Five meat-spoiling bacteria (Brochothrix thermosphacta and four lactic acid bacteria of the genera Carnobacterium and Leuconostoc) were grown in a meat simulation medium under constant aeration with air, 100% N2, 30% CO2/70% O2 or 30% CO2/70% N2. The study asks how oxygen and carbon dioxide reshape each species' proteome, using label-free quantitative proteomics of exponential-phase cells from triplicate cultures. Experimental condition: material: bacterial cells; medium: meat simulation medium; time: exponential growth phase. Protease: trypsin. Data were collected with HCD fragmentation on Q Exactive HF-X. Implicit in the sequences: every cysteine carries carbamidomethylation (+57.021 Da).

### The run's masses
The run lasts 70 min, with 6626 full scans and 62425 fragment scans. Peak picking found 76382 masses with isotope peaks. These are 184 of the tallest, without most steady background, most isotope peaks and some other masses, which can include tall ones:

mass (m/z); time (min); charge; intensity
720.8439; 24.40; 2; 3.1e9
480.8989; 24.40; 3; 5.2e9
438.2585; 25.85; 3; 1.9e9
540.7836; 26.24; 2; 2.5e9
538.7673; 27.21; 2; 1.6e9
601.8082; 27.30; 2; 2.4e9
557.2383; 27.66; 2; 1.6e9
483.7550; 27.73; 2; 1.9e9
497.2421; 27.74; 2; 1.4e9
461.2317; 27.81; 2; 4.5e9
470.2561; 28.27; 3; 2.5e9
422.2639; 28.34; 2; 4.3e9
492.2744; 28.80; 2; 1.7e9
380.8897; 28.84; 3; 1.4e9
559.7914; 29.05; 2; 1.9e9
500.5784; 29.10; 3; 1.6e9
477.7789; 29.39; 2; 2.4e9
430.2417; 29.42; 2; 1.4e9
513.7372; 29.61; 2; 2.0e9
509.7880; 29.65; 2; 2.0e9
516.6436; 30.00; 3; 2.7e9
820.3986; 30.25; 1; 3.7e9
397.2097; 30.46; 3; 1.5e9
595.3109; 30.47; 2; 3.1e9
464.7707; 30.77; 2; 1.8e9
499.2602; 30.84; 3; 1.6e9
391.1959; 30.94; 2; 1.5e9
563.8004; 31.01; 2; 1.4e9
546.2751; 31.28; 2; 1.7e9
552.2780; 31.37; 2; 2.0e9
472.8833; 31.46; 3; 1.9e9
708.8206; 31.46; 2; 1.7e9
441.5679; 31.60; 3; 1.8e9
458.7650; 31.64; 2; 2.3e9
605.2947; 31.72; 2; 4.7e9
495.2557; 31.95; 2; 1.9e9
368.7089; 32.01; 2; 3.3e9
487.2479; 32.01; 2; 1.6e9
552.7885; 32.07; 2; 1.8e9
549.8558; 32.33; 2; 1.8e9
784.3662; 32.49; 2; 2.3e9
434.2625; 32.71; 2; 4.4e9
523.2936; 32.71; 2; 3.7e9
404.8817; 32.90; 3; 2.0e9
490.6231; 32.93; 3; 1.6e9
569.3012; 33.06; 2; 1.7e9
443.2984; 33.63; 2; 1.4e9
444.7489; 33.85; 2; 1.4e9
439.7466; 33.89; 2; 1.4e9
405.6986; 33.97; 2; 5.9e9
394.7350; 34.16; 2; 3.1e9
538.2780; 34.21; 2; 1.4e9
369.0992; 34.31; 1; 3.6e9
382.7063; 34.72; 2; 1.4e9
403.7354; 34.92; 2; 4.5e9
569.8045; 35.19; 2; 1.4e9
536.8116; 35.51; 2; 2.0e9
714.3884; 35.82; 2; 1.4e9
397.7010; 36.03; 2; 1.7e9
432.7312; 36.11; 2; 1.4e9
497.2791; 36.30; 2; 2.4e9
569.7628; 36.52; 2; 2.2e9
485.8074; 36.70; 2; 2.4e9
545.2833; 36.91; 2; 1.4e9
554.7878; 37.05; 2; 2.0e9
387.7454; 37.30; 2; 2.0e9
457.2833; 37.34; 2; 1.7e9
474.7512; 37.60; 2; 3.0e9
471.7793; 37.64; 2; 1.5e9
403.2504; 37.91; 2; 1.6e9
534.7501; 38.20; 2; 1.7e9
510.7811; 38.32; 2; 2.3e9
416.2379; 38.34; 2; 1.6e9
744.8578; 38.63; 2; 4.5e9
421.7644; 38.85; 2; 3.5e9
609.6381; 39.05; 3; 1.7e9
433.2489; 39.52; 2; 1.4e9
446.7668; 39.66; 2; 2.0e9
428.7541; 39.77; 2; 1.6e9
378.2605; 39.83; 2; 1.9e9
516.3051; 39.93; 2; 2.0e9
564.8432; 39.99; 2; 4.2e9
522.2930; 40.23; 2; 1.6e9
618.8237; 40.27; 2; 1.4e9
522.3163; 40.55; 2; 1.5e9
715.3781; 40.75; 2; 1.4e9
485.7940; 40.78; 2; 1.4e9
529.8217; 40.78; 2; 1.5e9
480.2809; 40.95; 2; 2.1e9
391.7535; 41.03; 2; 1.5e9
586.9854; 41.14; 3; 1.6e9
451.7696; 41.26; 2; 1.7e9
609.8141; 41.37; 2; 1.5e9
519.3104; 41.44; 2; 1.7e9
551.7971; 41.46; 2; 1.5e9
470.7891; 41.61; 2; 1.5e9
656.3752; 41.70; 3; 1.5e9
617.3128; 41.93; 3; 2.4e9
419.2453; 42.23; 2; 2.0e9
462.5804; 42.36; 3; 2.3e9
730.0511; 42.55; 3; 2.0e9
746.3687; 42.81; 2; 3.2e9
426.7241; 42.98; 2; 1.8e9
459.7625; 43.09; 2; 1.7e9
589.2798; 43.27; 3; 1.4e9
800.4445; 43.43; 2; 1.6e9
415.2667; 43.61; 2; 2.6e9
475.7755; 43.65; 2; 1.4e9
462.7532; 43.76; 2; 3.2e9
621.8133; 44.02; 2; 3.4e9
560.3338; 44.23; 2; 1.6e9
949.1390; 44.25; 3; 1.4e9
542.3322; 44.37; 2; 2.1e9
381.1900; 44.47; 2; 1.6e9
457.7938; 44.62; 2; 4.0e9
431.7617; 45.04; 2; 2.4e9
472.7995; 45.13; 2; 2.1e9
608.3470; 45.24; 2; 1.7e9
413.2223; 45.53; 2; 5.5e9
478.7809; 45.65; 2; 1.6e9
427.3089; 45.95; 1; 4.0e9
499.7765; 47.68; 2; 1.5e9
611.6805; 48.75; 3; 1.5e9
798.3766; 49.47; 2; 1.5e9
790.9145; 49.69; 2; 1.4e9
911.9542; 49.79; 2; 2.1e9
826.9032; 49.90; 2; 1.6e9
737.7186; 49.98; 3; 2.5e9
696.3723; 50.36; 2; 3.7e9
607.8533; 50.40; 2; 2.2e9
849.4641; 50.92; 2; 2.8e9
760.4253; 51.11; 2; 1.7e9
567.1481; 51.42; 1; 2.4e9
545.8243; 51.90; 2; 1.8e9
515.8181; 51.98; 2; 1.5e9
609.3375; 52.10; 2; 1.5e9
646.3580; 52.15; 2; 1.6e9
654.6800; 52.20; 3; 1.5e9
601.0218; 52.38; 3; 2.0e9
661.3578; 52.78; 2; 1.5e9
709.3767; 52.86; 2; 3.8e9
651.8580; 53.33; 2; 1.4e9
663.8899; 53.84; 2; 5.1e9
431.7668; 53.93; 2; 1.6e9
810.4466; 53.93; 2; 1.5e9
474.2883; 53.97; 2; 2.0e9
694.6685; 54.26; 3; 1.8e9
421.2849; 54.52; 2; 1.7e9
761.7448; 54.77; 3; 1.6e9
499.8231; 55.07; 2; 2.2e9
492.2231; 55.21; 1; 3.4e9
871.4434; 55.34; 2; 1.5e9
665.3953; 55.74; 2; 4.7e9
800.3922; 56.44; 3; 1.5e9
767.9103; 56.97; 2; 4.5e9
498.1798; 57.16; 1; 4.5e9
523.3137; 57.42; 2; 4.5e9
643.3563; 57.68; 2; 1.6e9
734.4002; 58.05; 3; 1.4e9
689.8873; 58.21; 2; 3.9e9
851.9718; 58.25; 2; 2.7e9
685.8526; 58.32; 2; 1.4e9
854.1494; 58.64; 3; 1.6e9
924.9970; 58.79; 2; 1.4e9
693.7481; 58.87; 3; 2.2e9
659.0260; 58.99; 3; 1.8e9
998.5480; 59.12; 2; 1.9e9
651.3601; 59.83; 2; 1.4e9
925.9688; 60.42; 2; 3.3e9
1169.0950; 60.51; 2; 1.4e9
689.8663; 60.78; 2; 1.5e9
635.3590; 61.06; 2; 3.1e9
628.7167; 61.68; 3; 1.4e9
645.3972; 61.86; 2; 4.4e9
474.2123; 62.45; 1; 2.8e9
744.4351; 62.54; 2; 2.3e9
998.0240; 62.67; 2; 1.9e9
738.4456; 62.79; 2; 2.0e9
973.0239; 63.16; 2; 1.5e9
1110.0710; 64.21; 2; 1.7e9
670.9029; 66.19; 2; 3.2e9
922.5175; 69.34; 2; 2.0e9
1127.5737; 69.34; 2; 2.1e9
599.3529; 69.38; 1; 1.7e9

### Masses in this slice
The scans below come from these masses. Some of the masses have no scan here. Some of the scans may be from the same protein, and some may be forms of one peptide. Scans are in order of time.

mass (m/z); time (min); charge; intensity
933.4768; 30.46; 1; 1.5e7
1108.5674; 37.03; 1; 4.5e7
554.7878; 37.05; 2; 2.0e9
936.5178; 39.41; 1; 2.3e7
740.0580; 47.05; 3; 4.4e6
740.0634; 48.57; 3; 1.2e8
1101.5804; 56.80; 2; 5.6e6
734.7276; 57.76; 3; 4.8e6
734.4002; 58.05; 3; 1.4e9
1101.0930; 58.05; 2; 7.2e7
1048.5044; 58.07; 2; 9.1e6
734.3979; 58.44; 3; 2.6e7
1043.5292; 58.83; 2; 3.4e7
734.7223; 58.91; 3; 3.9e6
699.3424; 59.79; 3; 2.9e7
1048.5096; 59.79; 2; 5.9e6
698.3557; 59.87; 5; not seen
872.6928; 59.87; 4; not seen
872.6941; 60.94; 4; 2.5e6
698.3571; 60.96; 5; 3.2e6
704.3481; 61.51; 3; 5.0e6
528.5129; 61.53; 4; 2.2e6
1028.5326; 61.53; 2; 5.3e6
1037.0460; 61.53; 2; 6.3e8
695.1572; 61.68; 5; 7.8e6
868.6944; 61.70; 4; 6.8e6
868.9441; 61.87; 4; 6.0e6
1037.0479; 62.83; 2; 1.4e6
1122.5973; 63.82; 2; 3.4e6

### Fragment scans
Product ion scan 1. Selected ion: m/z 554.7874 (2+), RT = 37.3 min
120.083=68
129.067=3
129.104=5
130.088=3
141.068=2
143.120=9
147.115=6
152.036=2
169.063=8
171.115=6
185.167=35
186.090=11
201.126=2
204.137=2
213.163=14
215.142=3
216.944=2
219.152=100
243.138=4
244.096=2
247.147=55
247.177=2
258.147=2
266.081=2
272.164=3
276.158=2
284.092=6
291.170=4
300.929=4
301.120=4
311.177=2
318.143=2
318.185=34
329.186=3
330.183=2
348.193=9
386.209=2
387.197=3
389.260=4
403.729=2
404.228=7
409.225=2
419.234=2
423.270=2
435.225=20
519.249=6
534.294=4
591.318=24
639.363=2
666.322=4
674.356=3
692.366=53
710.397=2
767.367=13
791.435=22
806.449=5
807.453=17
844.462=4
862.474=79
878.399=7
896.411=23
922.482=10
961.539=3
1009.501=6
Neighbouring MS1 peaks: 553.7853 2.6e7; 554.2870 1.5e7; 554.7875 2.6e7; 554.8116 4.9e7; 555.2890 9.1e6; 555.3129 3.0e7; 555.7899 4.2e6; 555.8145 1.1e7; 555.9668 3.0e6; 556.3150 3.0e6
Leading candidate: VLETFDQEK - very strong
From: Aldehyde-alcohol dehydrogenase (adhE, A0AAW9JXB7)
Ions assigned: immonium F 120.083; a2 185.167; y7 896.411; b2 213.163; y6 767.367; y7-H2O 878.399; y1 147.115; y8 1009.501; y4 519.249; y1-H2O 129.104; y5 666.322; y3-NH3 387.197; y1-NH3 130.088; y2 276.158; y2-H2O 258.147; y3-H2O 386.209

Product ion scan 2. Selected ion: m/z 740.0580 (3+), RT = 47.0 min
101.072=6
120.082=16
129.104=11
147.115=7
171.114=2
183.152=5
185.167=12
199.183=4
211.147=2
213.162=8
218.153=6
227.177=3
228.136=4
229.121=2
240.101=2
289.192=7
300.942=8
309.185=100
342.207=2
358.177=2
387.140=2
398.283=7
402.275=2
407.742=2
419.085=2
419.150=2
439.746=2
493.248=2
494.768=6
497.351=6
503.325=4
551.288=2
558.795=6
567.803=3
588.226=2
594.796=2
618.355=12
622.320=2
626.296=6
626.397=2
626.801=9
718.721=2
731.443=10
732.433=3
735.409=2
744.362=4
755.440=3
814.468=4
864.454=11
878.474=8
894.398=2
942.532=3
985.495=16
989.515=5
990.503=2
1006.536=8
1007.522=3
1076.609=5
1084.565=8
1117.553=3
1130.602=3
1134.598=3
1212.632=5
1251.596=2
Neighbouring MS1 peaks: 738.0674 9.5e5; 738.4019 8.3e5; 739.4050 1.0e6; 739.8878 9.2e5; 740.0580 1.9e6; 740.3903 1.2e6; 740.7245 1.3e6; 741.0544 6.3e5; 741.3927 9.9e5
Leading candidate: KVAVVEEN(+0.98)DVQQM(+15.99)IDTLAAK - strong
From: Aldehyde-alcohol dehydrogenase (adhE, A0AAW9JXB7)
Ions assigned: b9 985.495; y6 618.355; y1-H2O 129.104; y7 731.443; y8 878.474; b10 1084.565; y9 1006.536; y3 289.192; y1 147.115; b4 398.283; y9-H2O(2+) 494.768; b5 497.351; immonium Q 101.072; y2 218.153; y10-H2O(2+) 558.795; y9-NH3 989.515; b11 1212.632; y5 503.325; b13(2+) 744.362; y10(2+) 567.803; y9-CH4SO 942.532; b7 755.440; y10 1134.598; p-CH4SO(3+) 718.721; b6 626.397; y8-CH4SO(2+) 407.742; y4 402.275; y8(2+) 439.746; b9(2+) 493.248; b2-NH3 211.147

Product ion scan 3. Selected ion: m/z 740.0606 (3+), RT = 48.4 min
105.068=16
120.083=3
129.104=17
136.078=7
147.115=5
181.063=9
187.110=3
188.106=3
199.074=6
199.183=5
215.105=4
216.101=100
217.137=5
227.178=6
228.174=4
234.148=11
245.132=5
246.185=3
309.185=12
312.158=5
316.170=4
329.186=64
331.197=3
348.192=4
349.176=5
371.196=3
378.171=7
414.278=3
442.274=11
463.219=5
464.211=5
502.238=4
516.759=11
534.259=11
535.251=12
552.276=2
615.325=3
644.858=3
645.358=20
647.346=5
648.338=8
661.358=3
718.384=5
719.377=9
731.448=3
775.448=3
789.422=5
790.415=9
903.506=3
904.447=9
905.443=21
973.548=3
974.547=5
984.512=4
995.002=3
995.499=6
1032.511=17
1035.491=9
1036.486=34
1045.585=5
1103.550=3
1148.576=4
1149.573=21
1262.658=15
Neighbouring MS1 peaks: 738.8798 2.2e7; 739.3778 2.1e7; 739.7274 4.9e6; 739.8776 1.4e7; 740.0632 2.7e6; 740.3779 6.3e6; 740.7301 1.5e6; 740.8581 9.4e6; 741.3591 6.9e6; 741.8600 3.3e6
Leading candidate: unidentified

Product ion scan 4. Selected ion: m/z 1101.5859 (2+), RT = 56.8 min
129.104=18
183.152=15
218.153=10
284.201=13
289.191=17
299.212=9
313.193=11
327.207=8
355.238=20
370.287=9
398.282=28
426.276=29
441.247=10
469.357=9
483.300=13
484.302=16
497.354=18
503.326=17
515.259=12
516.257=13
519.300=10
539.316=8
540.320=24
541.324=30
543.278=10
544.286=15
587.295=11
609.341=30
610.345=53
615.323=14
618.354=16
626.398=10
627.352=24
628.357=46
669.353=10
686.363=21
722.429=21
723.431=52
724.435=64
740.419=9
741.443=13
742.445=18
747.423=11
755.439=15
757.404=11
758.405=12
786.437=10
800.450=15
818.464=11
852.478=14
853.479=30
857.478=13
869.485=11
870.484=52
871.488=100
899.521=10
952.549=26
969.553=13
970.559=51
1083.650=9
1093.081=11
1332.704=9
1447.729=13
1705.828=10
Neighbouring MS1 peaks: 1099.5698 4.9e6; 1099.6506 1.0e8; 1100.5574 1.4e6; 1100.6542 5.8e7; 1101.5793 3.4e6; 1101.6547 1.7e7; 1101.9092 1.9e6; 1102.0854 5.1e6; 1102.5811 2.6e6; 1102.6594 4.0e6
Relative to scan 2, the neutral mass is about 15.99 Da lighter. The peaks in common include scan 2's b4, b5, b6, b7, y2, y3, y5 and y6.
Leading candidate: KVAVVEEN(+0.98)DVQQMIDTLAAK - moderate; KVAVVEENDVQ(+0.98)QMIDTLAAK - very weak; KVAVVEENDVQQ(+0.98)MIDTLAAK - very weak
Too few site-determining ions to place the modification firmly.
From: Aldehyde-alcohol dehydrogenase (adhE, A0AAW9JXB7)
Ions assigned (top candidate): y11(2+) 609.341; b4 398.282; y1-H2O 129.104; b5 497.354; y5 503.326; y3 289.191; y6 618.354; b7 755.439; y13 1447.729; p-NH3(2+) 1093.081; b6 626.398; y2 218.153; y15 1705.828; b3 299.212; a4 370.287; y12 1332.704; a5 469.357

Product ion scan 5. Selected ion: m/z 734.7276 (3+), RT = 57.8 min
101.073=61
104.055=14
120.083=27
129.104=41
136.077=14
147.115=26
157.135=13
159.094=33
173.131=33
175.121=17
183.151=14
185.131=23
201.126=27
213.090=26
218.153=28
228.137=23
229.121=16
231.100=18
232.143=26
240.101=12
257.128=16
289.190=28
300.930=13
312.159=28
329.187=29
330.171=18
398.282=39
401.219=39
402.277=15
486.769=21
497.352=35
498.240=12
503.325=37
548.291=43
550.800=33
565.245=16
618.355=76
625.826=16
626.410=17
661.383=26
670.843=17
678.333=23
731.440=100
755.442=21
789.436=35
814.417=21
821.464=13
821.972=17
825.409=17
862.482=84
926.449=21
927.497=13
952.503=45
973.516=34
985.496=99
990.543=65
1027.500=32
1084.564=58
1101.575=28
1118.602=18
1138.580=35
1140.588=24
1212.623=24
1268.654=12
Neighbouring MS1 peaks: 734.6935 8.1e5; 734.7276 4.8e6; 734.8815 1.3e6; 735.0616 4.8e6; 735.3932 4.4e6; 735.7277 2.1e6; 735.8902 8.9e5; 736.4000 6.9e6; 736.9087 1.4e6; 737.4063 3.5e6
Compared with scan 2, the neutral mass is about 15.99 Da lighter. The peaks in common include scan 2's b11, y1, y2, y3, y4, y5, y6 and y7. Shifted by that mass: scan 2's y8 to 862.482, y9 to 990.543, y10 to 1118.602.
Leading candidate: KVAVVEEN(+0.98)DVQQMIDTLAAK - strong
From: Aldehyde-alcohol dehydrogenase (adhE, A0AAW9JXB7)
Ions assigned: y7 731.440; b9 985.496; y8 862.482; y6 618.355; y9 990.543; immonium Q 101.073; b10 1084.564; y1-H2O 129.104; b4 398.282; y5 503.325; b5 497.352; y9-NH3 973.516; y10-H2O(2+) 550.800; y2 218.153; y3 289.190; int. IDT-H2O 312.159; y10-NH3 1101.575; y2-NH3 201.126; y1 147.115; b11 1212.623; int. VQ 228.137; int. LA 185.131; b7 755.442; y9-H2O(2+) 486.769; y10 1118.602; int. IDT 330.171; b12(2+) 670.843; int. QQ 257.128; int. VE 229.121; y4 402.277; immonium M 104.055; int. LA-CO 157.135

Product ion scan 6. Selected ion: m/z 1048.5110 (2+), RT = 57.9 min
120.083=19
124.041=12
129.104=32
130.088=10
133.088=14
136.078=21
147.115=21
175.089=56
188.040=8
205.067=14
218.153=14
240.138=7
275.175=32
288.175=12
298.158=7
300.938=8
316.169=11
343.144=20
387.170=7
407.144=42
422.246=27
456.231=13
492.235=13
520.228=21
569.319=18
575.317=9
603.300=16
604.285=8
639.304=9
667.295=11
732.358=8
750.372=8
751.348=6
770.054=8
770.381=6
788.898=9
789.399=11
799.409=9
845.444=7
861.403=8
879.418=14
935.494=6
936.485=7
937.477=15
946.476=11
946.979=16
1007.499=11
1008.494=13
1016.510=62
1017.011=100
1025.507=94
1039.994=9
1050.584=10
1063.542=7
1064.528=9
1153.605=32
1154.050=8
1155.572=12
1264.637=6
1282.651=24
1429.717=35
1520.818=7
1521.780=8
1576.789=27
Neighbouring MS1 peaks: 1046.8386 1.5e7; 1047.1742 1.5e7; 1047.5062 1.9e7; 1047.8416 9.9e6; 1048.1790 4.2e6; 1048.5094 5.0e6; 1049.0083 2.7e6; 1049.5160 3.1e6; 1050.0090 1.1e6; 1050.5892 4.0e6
Leading candidate: GM(+15.99)WLFYEKPETEFFGAK - strong; GM(+15.99)WLYFEKPETEFFGAK - very weak
Two adjacent residues could be the other way round.
From: a variant or close relative of Aldehyde-alcohol dehydrogenase (adhE, A0AAW9JXB7)
Ions assigned (top candidate): p-CH4SO(2+) iso1 1017.011; y9 1025.507; p-CH4SO(2+) 1016.510; y10 1153.605; y3 275.175; y1-H2O 129.104; y4 422.246; y11 1282.651; y1 147.115; immonium Y 136.078; immonium F 120.083; y5 569.319; y15(2+) iso1 946.979; y15-H2O(2+) 937.477; b7-CH4SO 879.418; b2 205.067; y2 218.153; y9-H2O iso1 1008.494; y9-H2O 1007.499; y15(2+) 946.476; y1-NH3 130.088; p-NH3(2+) 1039.994; y7 799.409; b6-CH4SO 750.372; y11-H2O 1264.637

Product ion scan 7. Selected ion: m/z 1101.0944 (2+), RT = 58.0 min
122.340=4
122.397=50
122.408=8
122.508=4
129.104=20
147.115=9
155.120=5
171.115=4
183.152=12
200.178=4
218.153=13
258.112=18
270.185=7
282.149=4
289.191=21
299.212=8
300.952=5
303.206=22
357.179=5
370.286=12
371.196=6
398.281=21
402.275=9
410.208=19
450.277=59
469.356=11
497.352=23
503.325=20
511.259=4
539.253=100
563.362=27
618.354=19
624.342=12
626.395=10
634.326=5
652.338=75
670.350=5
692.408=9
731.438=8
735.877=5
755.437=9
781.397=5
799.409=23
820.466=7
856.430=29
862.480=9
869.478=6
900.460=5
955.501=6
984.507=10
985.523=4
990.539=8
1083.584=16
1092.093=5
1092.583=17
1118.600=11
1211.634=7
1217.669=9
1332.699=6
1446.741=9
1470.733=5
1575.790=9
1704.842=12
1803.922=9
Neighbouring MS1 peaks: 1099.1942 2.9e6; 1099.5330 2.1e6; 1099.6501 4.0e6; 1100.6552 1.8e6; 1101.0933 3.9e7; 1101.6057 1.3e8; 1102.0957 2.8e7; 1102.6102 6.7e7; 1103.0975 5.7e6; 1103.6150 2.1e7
Against scan 5, this peptide measures about 0.99 Da lighter. Shared peaks include that scan's y3, y4, y5, y6, y7, y8, y9 and y10. Shifted by that mass, divided by the ion's charge: that scan's b9 to 984.507, b10 to 1083.584, b11 to 1211.634, b12(2+) to 670.350.
Leading candidate: KVAVVEENDVQQMIDTLAAK - very strong
From: Aldehyde-alcohol dehydrogenase (adhE, A0AAW9JXB7)
Ions assigned: b5 497.352; y3 289.191; b4 398.281; y5 503.325; y1-H2O 129.104; y6 618.354; p-NH3(2+) 1092.583; b10 1083.584; y2 218.153; a4 370.286; y15 1704.842; y10 1118.600; a5 469.356; b6 626.395; b9 984.507; y11 1217.669; y1 147.115; y8 862.480; b7 755.437; y13 1446.741; y16 1803.922; y14 1575.790; y4 402.275; b3 299.212; y7 731.438; y9 990.539; b11 1211.634; int. VAV 270.185; y12 1332.699; b8 869.478; p-H2O(2+) 1092.093; b16(2+) 900.460; b13(2+) 735.877; b12(2+) 670.350; b13 1470.733; a2 200.178

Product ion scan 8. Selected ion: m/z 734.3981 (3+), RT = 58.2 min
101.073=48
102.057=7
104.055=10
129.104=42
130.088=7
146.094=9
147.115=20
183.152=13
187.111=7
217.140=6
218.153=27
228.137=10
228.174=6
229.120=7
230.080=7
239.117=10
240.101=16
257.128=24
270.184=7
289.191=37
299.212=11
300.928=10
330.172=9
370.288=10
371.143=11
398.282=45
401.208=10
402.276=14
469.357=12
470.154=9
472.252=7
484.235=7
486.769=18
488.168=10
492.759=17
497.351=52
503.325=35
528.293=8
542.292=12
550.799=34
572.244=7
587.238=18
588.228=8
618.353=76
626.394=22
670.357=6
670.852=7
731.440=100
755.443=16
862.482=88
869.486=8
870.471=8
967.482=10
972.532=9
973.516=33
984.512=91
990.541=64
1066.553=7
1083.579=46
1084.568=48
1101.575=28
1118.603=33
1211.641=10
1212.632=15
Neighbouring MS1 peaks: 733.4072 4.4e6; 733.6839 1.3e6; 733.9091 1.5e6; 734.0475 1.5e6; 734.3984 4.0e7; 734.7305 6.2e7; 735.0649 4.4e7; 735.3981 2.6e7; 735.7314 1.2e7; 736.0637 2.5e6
The same neutral mass as scan 7, in a different charge state and at about the same time. The peaks in common include that scan's y3, y4, y5, y6, y7, y8, y9 and y10.
Leading candidate: KVAVVEENDVQQMIDTLAAK - very strong
From: Aldehyde-alcohol dehydrogenase (adhE, A0AAW9JXB7)
Ions assigned: y7 731.440; b9 984.512; y8 862.482; y6 618.353; y9 990.541; b5 497.351; immonium Q 101.073; b10 1083.579; b4 398.282; y1-H2O 129.104; y3 289.191; y5 503.325; y10-H2O(2+) 550.799; y10 1118.603; y9-NH3 973.516; y10-NH3 1101.575; y2 218.153; int. QQ 257.128; b6 626.394; y1 147.115; y9-H2O(2+) 486.769; b9(2+) 492.759; b7 755.443; y4 402.276; a5 469.357; b10(2+) 542.292; b3 299.212; immonium M 104.055; a4 370.288; int. VQ 228.137; int. DTLA 401.208; b11 1211.641; int. EEND 488.168; b9-NH3 967.482; y9-H2O 972.532; int. IDT 330.172; b8 869.486; int. VAV 270.184; int. ND 230.080; int. VE 229.120; b12(2+) iso1 670.852; immonium E 102.057; y1-NH3 130.088; b10-NH3 1066.553; b2 228.174; b12(2+) 670.357

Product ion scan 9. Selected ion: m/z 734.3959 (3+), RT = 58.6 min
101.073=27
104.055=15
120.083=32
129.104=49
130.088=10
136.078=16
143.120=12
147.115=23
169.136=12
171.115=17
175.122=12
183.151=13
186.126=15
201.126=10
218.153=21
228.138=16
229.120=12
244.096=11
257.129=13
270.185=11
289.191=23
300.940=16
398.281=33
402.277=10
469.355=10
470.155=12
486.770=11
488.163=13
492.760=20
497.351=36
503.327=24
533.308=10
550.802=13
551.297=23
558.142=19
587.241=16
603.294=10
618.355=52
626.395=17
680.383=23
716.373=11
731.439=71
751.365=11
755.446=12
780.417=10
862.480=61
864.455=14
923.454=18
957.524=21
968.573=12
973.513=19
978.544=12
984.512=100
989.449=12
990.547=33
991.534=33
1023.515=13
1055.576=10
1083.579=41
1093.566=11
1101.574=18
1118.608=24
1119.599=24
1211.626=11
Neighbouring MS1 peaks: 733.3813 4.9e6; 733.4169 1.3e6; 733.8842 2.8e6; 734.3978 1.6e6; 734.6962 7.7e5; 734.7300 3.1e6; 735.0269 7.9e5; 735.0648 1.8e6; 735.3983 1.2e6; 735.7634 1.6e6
Same precursor as scan 8 and at about the same time. Shared peaks include that scan's y3, y4, y5, y6, y7, y8, y9 and y10.
Leading candidate: KVAVVEENDVQQMIDTLAAK - very strong
From: Aldehyde-alcohol dehydrogenase (adhE, A0AAW9JXB7)
Ions assigned: b9 984.512; y7 731.439; y8 862.480; y6 618.355; y1-H2O 129.104; b10 1083.579; b5 497.351; b4 398.281; y9 990.547; immonium Q 101.073; y5 503.327; y10 1118.608; y1 147.115; y10-NH3(2+) 551.297; y3 289.191; y2 218.153; b9(2+) 492.760; y9-NH3 973.513; y10-NH3 1101.574; int. VA 171.115; b6 626.395; int. VQ 228.138; immonium M 104.055; y10-H2O(2+) 550.802; int. QQ 257.129; int. VA-CO 143.120; b7 755.446; int. VE 229.120; int. VAV 270.185; y9-H2O(2+) 486.770; int. EN 244.096; y1-NH3 130.088; y2-NH3 201.126; y4 402.277; a5 469.355

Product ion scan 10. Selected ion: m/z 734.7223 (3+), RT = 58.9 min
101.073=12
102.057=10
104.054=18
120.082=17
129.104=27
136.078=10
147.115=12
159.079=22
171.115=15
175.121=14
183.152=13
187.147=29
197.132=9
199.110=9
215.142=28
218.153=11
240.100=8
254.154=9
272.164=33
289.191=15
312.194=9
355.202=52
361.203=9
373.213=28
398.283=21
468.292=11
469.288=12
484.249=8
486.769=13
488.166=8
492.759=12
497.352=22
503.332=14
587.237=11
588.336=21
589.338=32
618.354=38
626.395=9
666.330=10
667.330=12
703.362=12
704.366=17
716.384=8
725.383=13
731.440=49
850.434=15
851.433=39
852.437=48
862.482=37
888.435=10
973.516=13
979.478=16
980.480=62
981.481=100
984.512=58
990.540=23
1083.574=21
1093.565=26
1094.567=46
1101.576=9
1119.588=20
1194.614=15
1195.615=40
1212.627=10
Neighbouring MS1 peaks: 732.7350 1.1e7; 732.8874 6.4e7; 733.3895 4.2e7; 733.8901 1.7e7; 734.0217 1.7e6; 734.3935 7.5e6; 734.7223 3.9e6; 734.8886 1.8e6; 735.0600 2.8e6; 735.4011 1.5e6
The same precursor as scan 5. A modification may sit on another residue here, which would move the fragments between the two sites. Recurring here: scan 5's b11, y1, y2, y3, y6, y7, y8 and y9.
Leading candidate: KVAVVEENDVQ(+0.98)QMIDTLAAK - very strong
From: Aldehyde-alcohol dehydrogenase (adhE, A0AAW9JXB7)
Ions assigned: b9 984.512; y7 731.440; y6 618.354; y8 862.482; y3-NH3 272.164; y1-H2O 129.104; y9 990.540; b5 497.352; b10 1083.574; b4 398.283; y10 1119.588; immonium M 104.054; b11-H2O 1194.614; b15(2+) 850.434; y3 289.191; y9-H2O(2+) 486.769; y9-NH3 973.516; b9(2+) 492.759; immonium Q 101.073; y1 147.115; y2 218.153; immonium E 102.057; b11 1212.627; y10-H2O 1101.576; b6 626.395; b9-NH3(2+) 484.249; int. EEND 488.166

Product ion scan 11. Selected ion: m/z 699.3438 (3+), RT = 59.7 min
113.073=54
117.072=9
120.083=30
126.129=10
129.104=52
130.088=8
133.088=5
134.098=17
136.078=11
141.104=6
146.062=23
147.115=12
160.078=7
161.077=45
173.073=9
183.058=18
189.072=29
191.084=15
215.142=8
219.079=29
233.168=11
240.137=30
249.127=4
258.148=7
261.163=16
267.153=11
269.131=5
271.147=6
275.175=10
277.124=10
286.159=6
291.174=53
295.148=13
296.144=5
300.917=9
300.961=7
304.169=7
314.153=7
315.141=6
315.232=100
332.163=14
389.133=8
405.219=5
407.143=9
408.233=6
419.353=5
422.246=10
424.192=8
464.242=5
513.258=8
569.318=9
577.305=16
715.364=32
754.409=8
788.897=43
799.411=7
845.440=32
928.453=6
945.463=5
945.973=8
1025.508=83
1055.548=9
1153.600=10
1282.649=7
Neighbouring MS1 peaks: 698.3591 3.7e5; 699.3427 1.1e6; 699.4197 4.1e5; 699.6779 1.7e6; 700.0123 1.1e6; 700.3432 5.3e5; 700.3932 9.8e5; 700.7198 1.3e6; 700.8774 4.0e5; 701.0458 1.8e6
Same neutral mass as scan 6, in a different charge state, but 2 min later. Recurring here: that scan's y1, y3, y4, y5, y7, y9, y10 and y11.
Leading candidate: GM(+15.99)WLFYEKPETEFFGAK - strong; GMW(+15.99)LFYEKPETEFFGAK - very weak
Too few site-determining ions to place the modification firmly.
From: a variant or close relative of Aldehyde-alcohol dehydrogenase (adhE, A0AAW9JXB7)
Ions assigned (top candidate): y9 1025.508; y1-H2O 129.104; immonium F 120.083; y10(2+) 577.305; y1 147.115; immonium Y 136.078; y4 422.246; y10 1153.600; y3 275.175; y5 569.318; y9(2+) 513.258; y1-NH3 130.088; int. EFF 424.192; y3-NH3 258.148; y7 799.411; y11 1282.649; y8 928.453; y4-NH3 405.219

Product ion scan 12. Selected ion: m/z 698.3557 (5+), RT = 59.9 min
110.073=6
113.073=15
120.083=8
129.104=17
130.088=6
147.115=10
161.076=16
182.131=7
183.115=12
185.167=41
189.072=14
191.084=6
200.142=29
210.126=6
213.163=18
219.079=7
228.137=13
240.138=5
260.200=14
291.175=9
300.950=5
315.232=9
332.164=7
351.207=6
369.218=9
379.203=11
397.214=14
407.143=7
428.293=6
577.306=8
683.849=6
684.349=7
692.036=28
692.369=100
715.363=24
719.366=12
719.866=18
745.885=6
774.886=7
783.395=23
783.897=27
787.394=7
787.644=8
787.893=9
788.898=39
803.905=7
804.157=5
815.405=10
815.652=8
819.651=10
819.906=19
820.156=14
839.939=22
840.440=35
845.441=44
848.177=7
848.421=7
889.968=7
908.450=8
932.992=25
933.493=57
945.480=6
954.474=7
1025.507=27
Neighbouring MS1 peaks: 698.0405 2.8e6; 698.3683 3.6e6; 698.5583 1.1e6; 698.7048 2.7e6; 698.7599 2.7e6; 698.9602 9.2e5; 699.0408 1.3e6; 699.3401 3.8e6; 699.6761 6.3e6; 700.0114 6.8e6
Leading candidate: VLETFDQEKIDYIVHQMAMAGLDQHM(+15.99)PLAK - very weak; VLETFDQEKIDYIVHQMAM(+15.99)AGLDQHMPLAK - very weak; VLETFDQEKIDYIVHQM(+15.99)AMAGLDQHMPLAK - very weak
Too few site-determining ions to place the modification firmly.
From: Aldehyde-alcohol dehydrogenase (adhE, A0AAW9JXB7), if the peptide is right
Ions assigned (top candidate): a2 185.167; b13-H2O(2+) 788.898; y7 840.440; b2 213.163; y1 147.115; b7-H2O 815.405; immonium F 120.083; immonium H 110.073; y4 428.293; y1-NH3 130.088

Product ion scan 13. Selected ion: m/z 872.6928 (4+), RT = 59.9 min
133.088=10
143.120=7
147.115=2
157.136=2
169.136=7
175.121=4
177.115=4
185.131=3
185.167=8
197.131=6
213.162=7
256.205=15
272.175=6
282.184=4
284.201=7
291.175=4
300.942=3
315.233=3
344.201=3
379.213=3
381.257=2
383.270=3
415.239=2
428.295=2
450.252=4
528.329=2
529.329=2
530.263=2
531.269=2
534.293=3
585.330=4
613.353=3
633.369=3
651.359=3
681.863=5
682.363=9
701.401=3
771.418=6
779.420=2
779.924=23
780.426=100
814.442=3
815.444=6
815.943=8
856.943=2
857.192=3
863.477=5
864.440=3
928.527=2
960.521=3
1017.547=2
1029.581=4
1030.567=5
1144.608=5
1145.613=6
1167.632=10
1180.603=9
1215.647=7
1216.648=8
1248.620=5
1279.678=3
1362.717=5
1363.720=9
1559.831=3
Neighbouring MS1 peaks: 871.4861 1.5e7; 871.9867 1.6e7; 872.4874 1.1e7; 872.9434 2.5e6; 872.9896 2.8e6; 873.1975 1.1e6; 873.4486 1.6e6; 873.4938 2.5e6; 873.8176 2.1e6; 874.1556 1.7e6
Leading candidate: VLETFDQEKIDYIVHQMAM(+15.99)AGLDQHMPLAK - very weak; VLETFDQEKIDYIVHQM(+15.99)AMAGLDQHMPLAK - very weak
Too few site-determining ions to place the modification firmly.
From: Aldehyde-alcohol dehydrogenase (adhE, A0AAW9JXB7), if the peptide is right
Ions assigned (top candidate): y11 1180.603; a2 185.167; b2 213.162; y1 147.115; y4 428.295

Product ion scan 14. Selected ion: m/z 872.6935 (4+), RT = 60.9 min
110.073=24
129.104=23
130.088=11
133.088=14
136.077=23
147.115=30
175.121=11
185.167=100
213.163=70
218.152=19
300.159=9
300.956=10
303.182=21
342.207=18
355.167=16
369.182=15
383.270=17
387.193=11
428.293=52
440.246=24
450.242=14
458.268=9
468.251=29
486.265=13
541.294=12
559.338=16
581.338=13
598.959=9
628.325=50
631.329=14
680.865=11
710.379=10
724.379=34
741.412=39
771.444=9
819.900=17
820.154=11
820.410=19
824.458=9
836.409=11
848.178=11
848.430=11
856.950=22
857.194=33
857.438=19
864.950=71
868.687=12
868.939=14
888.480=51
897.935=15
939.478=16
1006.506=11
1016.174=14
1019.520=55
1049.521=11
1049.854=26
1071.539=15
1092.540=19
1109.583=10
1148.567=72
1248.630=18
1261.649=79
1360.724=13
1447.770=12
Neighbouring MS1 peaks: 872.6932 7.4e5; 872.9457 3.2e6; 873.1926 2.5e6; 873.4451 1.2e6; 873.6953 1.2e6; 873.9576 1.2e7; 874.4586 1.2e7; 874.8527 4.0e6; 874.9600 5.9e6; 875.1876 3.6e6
Leading candidate: VLETFDQEKIDYIVHQMAM(+15.99)AGLDQHMPLAK - weak; VLETFDQEKIDYIVHQM(+15.99)AMAGLDQHMPLAK - very weak
Too few site-determining ions to place the modification firmly.
From: Aldehyde-alcohol dehydrogenase (adhE, A0AAW9JXB7)
Ions assigned (top candidate): a2 185.167; b2 213.163; y4 428.293; y1 147.115; y27(3+) iso1 1049.854; immonium H 110.073; y1-H2O 129.104; immonium Y 136.077; y28(3+) 1092.540; y15-H2O(2+) 820.410; y2 218.152; b3 342.207; y5 559.338; y8 939.478; y16(2+) 897.935; int. EKID 486.265; y1-NH3 130.088; y27(3+) 1049.521; y10 1109.583; y16(3+) 598.959; y7 824.458

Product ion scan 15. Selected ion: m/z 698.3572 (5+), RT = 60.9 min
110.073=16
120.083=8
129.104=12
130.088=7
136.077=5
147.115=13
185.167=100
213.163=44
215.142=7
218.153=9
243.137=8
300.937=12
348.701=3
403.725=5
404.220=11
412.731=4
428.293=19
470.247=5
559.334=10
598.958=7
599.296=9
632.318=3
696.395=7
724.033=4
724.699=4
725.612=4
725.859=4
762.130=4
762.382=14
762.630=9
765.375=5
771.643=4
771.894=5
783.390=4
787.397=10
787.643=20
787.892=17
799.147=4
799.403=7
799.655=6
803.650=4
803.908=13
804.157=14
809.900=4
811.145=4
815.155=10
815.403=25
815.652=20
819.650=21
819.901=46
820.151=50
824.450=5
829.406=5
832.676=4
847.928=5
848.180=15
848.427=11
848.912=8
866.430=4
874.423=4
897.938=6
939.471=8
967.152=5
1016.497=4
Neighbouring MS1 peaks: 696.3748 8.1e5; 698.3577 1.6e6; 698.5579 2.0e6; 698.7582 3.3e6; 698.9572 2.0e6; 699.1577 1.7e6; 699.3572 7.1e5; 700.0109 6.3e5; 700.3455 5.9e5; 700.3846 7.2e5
Leading candidate: VLETFDQEKIDYIVHQMAM(+15.99)AGLDQHMPLAK - weak; VLETFDQEKIDYIVHQM(+15.99)AMAGLDQHMPLAK - very weak
Too few site-determining ions to place the modification firmly.
From: Aldehyde-alcohol dehydrogenase (adhE, A0AAW9JXB7)
Ions assigned (top candidate): a2 185.167; b2 213.163; b7-H2O 815.403; y4 428.293; immonium H 110.073; y20(3+) 762.382; y1 147.115; y1-H2O 129.104; y7-NH3(2+) 404.220; y5 559.334; y16(3+) iso1 599.296; y2 218.153; immonium F 120.083; int. LE 243.137; y1-NH3 130.088; y6 696.395; y16(3+) 598.958; int. LE-CO 215.142; y16(2+) 897.938; y14(2+) 765.375; immonium Y 136.077; y8(2+) 470.247; y15(2+) 829.406; y7 824.450; y19(3+) 724.033; y7(2+) 412.731; y6(2+) 348.701

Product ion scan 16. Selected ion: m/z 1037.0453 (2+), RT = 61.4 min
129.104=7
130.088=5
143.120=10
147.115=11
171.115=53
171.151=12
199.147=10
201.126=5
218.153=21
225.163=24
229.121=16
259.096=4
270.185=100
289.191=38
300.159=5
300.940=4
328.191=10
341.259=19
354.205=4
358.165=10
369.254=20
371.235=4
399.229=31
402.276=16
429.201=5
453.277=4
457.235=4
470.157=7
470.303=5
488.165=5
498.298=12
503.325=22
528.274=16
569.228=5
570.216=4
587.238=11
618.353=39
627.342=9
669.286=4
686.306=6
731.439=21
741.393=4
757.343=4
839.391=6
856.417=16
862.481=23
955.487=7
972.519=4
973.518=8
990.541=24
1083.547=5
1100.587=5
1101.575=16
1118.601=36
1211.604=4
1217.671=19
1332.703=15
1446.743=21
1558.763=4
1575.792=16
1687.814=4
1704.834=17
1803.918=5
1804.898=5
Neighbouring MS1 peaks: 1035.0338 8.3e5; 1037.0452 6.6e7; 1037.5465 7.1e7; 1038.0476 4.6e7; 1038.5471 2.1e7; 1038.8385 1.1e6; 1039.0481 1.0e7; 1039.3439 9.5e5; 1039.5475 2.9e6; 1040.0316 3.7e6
Relative to scan 9, this peptide measures about 128.09 Da lighter. The peaks in common include that scan's y3, y4, y5, y6, y7, y8, y9 and y10. Shifted by that mass: scan 9's b4 to 270.185 (b3 here), b5 to 369.254 (b4 here), b6 to 498.298 (b5 here), b7 to 627.342 (b6 here), b9 to 856.417 (b8 here).
Leading candidate: VAVVEENDVQQMIDTLAAK - very strong
From: Aldehyde-alcohol dehydrogenase (adhE, A0AAW9JXB7)
Ions assigned: b3 270.185; b2 171.115; y6 618.353; y3 289.191; y10 1118.601; int. AVVE 399.229; y9 990.541; y8 862.481; y5 503.325; y13 1446.743; y7 731.439; y2 218.153; b4 369.254; a4 341.259; y11 1217.671; y15 1704.834; y10-NH3 1101.575; b8 856.417; y14 1575.792; int. VE 229.121; y4 402.276; y12 1332.703; int. VV-CO 171.151; b5 498.298; y1 147.115; int. VEE 358.165; int. VV 199.147; int. VVE 328.191; a2 143.120; b6 627.342; y9-NH3 973.518; y1-H2O 129.104; b9 955.487; b8-NH3 839.391; y10-H2O 1100.587; int. EEND 488.165; b10 1083.547; y16 1803.918; a5 470.303; y1-NH3 130.088; y2-NH3 201.126; int. VVEE 457.235; y15-NH3 1687.814; int. EE 259.096; y14-NH3 1558.763; b11 1211.604; b7 741.393

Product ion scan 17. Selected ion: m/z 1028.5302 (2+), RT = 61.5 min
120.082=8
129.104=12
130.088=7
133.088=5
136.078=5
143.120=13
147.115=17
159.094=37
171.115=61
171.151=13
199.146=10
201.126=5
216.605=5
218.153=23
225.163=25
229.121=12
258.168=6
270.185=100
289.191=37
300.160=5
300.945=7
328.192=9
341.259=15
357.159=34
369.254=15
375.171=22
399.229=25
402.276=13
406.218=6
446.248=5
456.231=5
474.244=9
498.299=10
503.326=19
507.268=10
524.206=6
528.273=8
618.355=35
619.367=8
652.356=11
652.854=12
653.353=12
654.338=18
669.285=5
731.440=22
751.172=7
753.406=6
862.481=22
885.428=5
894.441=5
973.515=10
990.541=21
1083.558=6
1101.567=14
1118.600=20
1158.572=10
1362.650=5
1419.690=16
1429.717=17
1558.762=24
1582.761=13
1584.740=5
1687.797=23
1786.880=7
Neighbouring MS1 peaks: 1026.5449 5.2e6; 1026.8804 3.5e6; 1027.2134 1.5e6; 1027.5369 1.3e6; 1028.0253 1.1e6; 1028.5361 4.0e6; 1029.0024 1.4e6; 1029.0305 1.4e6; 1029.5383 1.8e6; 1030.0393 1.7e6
Relative to scan 16, this peptide measures about 17.03 Da lighter. Shared peaks include that scan's y3, y4, y5, y6, y7, y8, y9 and y10. Shifted by that mass: scan 16's y13 to 1429.717, y14 to 1558.762, y15 to 1687.797, y16 to 1786.880.
Leading candidate: VAVVEEN(-17.03)DVQQMIDTLAAK - moderate; VAVVEENDVQ(-17.03)QMIDTLAAK - very weak
Too few site-determining ions to place the modification firmly.
From: Aldehyde-alcohol dehydrogenase (adhE, A0AAW9JXB7), if the peptide is right
Ions assigned (top candidate): b3 270.185; b2 171.115; y3 289.191; y6 618.355; int. AVVE 399.229; y14 1558.762; y2 218.153; y15 1687.797; y7 731.440; y8 862.481; y9 990.541; y10 1118.600; y5 503.326; y1 147.115; y13 1429.717; b4 369.254; a4 341.259; y10-NH3 1101.567; a2 143.120; y4 402.276; int. VV-CO 171.151; y1-H2O 129.104; int. VE 229.121; int. VV 199.146; b5 498.299; y9-NH3 973.515; int. VVE 328.192; y16 1786.880; y1-NH3 130.088; y2-NH3 201.126; y16-NH3(2+) 885.428

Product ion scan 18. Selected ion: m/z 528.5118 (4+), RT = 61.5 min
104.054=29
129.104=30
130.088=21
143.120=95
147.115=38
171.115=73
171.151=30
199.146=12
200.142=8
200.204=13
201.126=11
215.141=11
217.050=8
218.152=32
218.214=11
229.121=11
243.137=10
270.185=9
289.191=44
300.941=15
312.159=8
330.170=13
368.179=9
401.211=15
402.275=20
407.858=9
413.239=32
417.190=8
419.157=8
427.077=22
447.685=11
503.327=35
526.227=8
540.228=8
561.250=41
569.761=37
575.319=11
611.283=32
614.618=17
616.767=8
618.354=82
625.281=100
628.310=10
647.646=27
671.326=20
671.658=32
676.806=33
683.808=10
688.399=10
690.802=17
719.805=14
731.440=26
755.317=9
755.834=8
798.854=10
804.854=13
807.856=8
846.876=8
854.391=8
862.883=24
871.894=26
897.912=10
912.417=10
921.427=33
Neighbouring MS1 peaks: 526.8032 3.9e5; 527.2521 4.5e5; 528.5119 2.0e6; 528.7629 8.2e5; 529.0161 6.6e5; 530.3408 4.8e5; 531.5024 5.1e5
Compared with scan 16, this peptide measures about 37.94 Da heavier. Recurring here: scan 16's b3, y1, y2, y3, y4, y5, y6 and y7.
Leading candidate: VAVVEENDVQQMIDTLAAK with a calcium ion in place of two protons (+37.947 Da); the site is not settled - strong
From: Aldehyde-alcohol dehydrogenase (adhE, A0AAW9JXB7)
Ions assigned: a2 143.120; y6 618.354; b2 171.115; y3 289.191; y1 147.115; y5 503.327; y16(2+) 921.427; y2 218.152; int. VV-CO 171.151; y1-H2O 129.104; immonium M 104.054; y15(2+) 871.894; y7 731.440; y15-H2O(2+) 862.883; y1-NH3 130.088; y4 402.275; int. DTLA 401.211; int. IDT 330.170; int. VV 199.146; int. TL 215.141; y2-NH3 201.126; int. VE 229.121; y14-NH3(2+) 798.854; y16-H2O(2+) 912.417; b3 270.185; int. IDT-H2O 312.159; y2-H2O 200.142

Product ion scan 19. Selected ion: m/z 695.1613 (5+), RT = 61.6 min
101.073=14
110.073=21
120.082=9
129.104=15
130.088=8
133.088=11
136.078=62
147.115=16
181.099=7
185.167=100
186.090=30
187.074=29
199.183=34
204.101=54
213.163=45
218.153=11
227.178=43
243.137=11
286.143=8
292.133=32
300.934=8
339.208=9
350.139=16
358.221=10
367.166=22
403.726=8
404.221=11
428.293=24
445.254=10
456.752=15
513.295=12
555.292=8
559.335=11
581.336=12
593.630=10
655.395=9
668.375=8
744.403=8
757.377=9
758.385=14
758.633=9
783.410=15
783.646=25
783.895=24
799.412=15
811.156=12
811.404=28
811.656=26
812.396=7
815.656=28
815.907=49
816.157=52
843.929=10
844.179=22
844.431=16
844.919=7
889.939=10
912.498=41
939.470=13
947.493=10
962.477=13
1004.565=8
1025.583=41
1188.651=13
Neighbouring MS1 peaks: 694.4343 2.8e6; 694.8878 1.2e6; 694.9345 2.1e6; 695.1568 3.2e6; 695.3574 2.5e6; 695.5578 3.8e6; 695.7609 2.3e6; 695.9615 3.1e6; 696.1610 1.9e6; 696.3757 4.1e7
Leading candidate: VLETFDQEKIDYIVHQMAMAGLDQHMPLAK - strong
From: Aldehyde-alcohol dehydrogenase (adhE, A0AAW9JXB7)
Ions assigned: a2 185.167; immonium Y 136.078; b2 213.163; y4 428.293; immonium H 110.073; y1 147.115; y1-H2O 129.104; immonium Q 101.073; y7-NH3(2+) 404.221; y2 218.153; y5 559.335; y16(3+) 593.630; y16(2+) 889.939; y14(2+) 757.377; immonium F 120.082; int. GLD 286.143; y1-NH3 130.088; y15-H2O(2+) 812.396

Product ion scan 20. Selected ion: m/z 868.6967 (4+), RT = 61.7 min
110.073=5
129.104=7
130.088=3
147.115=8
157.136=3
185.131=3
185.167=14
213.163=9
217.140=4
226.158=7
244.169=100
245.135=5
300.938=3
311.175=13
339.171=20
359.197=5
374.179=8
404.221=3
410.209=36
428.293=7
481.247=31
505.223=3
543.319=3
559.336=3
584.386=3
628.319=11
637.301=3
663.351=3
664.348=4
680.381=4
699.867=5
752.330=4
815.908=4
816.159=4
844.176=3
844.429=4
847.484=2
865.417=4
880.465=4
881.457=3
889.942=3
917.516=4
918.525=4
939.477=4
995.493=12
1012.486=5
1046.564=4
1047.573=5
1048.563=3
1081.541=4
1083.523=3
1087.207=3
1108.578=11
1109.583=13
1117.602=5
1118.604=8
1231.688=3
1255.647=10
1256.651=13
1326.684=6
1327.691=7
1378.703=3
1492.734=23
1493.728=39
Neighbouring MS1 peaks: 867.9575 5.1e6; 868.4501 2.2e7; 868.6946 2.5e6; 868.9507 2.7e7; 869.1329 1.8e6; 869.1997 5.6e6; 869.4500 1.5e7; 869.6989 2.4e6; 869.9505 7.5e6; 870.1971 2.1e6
The same neutral mass as scan 19, at another charge and at about the same time. Recurring here: scan 19's b2, y1, y4, y5 and y16(2+).
Leading candidate: VLETFDQEKIDYIVHQMAMAGLDQHMPLAK - strong
From: Aldehyde-alcohol dehydrogenase (adhE, A0AAW9JXB7)
Ions assigned: a2 185.167; y10 1109.583; y22(2+) 1255.647; b2 213.163; y1 147.115; y1-H2O 129.104; y4 428.293; immonium H 110.073; y18(3+) 664.348; y8 939.477; y1-NH3 130.088; y16(2+) 889.942; y28(3+) 1087.207; y7-NH3(2+) 404.221; y5 559.336
Likely interfering peptide: MLEMLAEADFPIAGVK [z=2] - b2 245.135; b3 374.179; b4 505.223; y6 584.386; y9 917.516; y10 1046.564; y11 1117.602

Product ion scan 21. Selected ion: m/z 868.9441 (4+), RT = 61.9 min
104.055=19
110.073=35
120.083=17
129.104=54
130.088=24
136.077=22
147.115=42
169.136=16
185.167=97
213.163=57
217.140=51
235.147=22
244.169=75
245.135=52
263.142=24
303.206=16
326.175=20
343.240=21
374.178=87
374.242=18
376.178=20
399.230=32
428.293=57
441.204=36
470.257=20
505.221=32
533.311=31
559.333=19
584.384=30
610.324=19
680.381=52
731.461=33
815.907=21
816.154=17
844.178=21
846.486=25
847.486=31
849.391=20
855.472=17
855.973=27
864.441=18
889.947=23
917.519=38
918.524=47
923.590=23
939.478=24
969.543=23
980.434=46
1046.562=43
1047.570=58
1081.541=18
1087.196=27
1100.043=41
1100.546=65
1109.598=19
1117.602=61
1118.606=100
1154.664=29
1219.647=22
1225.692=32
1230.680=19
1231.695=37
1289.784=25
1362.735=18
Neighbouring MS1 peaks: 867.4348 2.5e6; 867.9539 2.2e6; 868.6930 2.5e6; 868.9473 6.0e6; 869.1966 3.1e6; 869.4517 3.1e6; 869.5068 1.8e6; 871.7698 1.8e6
Leading candidate: VLETFDQEKIDYIVHQMAMAGLDQHMPLAK at M+1 - very weak; VLETFDQ(+0.98)EKIDYIVHQMAMAGLDQHMPLAK - very weak
Deamidation and a 13C precursor both add about 1 Da.
From: Aldehyde-alcohol dehydrogenase (adhE, A0AAW9JXB7), if the peptide is right
Ions assigned (top candidate): a2 185.167; y4 428.293; b2 213.163; y1-H2O 129.104; y1 147.115; immonium H 110.073; y28(3+) 1087.196; y8 939.478; y1-NH3 130.088; y16(2+) 889.947; immonium Y 136.077; immonium M 104.055; y10 1109.598; y5 559.333; p-NH3(4+) 864.441; immonium F 120.083

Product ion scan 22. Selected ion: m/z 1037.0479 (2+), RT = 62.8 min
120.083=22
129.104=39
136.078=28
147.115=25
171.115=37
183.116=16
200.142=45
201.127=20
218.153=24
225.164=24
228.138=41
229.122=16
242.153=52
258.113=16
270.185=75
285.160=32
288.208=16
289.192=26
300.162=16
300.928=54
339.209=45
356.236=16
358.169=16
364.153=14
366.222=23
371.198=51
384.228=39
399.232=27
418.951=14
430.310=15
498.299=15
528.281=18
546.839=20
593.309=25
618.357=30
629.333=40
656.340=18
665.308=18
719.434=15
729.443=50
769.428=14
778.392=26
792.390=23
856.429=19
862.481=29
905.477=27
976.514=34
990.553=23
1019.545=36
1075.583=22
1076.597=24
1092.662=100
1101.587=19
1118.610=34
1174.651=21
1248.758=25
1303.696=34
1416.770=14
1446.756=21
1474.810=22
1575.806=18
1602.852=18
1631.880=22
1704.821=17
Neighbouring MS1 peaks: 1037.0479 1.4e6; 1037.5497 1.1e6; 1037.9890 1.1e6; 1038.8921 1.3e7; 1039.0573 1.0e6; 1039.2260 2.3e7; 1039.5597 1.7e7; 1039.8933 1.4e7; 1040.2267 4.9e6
Same precursor as scan 16. Recurring here: scan 16's y3, y6, y8, y9, y10, y13, y14 and y15.
Leading candidate: VAVVEENDVQQMIDTLAAK - very strong
From: Aldehyde-alcohol dehydrogenase (adhE, A0AAW9JXB7)
Ions assigned: b3 270.185; y2-H2O 200.142; y1-H2O 129.104; b2 171.115; y10 1118.610; y6 618.357; y8 862.481; y3 289.192; y1 147.115; y2 218.153; y9 990.553; y13 1446.756; y2-NH3 201.127; y10-NH3 1101.587; y14 1575.806; y15 1704.821; b5 498.299

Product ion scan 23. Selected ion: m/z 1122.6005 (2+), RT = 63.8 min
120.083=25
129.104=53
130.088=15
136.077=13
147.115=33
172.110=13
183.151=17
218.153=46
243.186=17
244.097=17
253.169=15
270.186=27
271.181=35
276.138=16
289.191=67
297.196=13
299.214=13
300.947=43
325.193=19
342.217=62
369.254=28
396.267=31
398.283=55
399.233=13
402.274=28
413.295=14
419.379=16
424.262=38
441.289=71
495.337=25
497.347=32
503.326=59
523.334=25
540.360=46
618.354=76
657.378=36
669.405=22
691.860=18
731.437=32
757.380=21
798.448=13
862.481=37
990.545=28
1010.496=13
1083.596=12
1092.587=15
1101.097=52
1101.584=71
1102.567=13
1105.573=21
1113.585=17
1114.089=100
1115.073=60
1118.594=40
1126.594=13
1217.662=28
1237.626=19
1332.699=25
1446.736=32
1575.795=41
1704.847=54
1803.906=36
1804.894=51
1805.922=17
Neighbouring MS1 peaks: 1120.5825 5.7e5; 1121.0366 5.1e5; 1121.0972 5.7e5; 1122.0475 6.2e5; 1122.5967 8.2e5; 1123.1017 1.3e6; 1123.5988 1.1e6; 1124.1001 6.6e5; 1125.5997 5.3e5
Compared with scan 7, the neutral mass is about 43.01 Da heavier. Shared peaks include scan 7's y9, y10, y11, y12, y13, y14, y15 and y16. Moved by the same mass: that scan's b3 to 342.217, b4 to 441.289, b5 to 540.360, b6 to 669.405, b7 to 798.448.
Leading candidate: (+43.01)-KVAVVEENDVQQMIDTLAAK - strong
From: Aldehyde-alcohol dehydrogenase (adhE, A0AAW9JXB7)
Ions assigned: p-NH3(2+) 1114.089; y6 618.354; y10-NH3 1101.584; b4 441.289; y3 289.191; b3 342.217; y5 503.326; y15 1704.847; y1-H2O 129.104; b5 540.360; y2 218.153; y14 1575.795; y10 1118.594; b4-NH3 424.262; y8 862.481; y16 1803.906; b2 271.181; y1 147.115; y13 1446.736; y7 731.437; int. VAVV 369.254; y4 402.274; y11 1217.662; y9 990.545; int. VAV 270.186; b5-NH3 523.334; y12 1332.699; b6 669.405; b13(2+) 757.380; b3-NH3 325.193; b11-NH3 1237.626; b12(2+) 691.860; a2 243.186; p-H2O(2+) 1113.585; int. EN 244.097; y1-NH3 130.088; b2-H2O 253.169; a4 413.295; b7 798.448; b10 1126.594; b1 172.110; int. AVVE 399.233; b9-NH3 1010.496

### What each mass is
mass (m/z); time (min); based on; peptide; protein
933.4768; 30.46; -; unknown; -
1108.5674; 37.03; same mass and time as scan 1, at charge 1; VLETFDQEK; adhE
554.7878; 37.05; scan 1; VLETFDQEK; adhE
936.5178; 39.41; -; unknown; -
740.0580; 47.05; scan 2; KVAVVEEN(+0.98)DVQQM(+15.99)IDTLAAK; adhE
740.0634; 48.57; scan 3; unknown; -
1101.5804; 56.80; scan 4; KVAVVEEN(+0.98)DVQQMIDTLAAK (site uncertain); adhE
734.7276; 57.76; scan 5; KVAVVEEN(+0.98)DVQQMIDTLAAK; adhE
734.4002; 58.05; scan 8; KVAVVEENDVQQMIDTLAAK; adhE
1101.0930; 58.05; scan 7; KVAVVEENDVQQMIDTLAAK; adhE
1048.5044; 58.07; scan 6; GM(+15.99)WLFYEKPETEFFGAK; a variant or close relative of adhE
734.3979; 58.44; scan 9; KVAVVEENDVQQMIDTLAAK; adhE
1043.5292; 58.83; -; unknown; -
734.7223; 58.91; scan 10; KVAVVEENDVQ(+0.98)QMIDTLAAK; adhE
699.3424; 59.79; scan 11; GM(+15.99)WLFYEKPETEFFGAK (site uncertain); a variant or close relative of adhE
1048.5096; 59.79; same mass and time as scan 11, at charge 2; GM(+15.99)WLFYEKPETEFFGAK (site uncertain); a variant or close relative of adhE
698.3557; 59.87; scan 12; VLETFDQEKIDYIVHQMAMAGLDQHM(+15.99)PLAK (only a guess); adhE, if the peptide is right
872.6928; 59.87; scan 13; VLETFDQEKIDYIVHQMAM(+15.99)AGLDQHMPLAK (only a guess); adhE, if the peptide is right
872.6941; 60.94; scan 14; VLETFDQEKIDYIVHQMAM(+15.99)AGLDQHMPLAK (site uncertain); adhE
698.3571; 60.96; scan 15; VLETFDQEKIDYIVHQMAM(+15.99)AGLDQHMPLAK (site uncertain); adhE
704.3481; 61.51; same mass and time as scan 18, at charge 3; VAVVEENDVQQMIDTLAAK + a calcium ion in place of two protons (+37.947 Da) (site open); adhE
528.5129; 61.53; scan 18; VAVVEENDVQQMIDTLAAK and a calcium ion in place of two protons (+37.947 Da), position not fixed by the fragments; adhE
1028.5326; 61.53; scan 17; VAVVEEN(-17.03)DVQQMIDTLAAK (uncertain); adhE, if the peptide is right
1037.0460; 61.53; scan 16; VAVVEENDVQQMIDTLAAK; adhE
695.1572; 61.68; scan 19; VLETFDQEKIDYIVHQMAMAGLDQHMPLAK; adhE
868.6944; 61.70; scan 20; VLETFDQEKIDYIVHQMAMAGLDQHMPLAK; adhE
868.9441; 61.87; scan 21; VLETFDQEKIDYIVHQMAMAGLDQHMPLAK at M+1 (only a guess); adhE, if the peptide is right
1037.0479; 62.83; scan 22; VAVVEENDVQQMIDTLAAK; adhE
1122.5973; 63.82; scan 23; (+43.01)-KVAVVEENDVQQMIDTLAAK; adhE

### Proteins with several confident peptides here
- Scans 1, 2, 4, 5, 6, 7, 8, 9, 10, 11, 14, 15, 16, 18, 19, 20, 22 and 23: 5 peptides of Aldehyde-alcohol dehydrogenase (adhE, A0AAW9JXB7) or of its close relatives. Scans 12, 13, 17 and 21 may belong here too.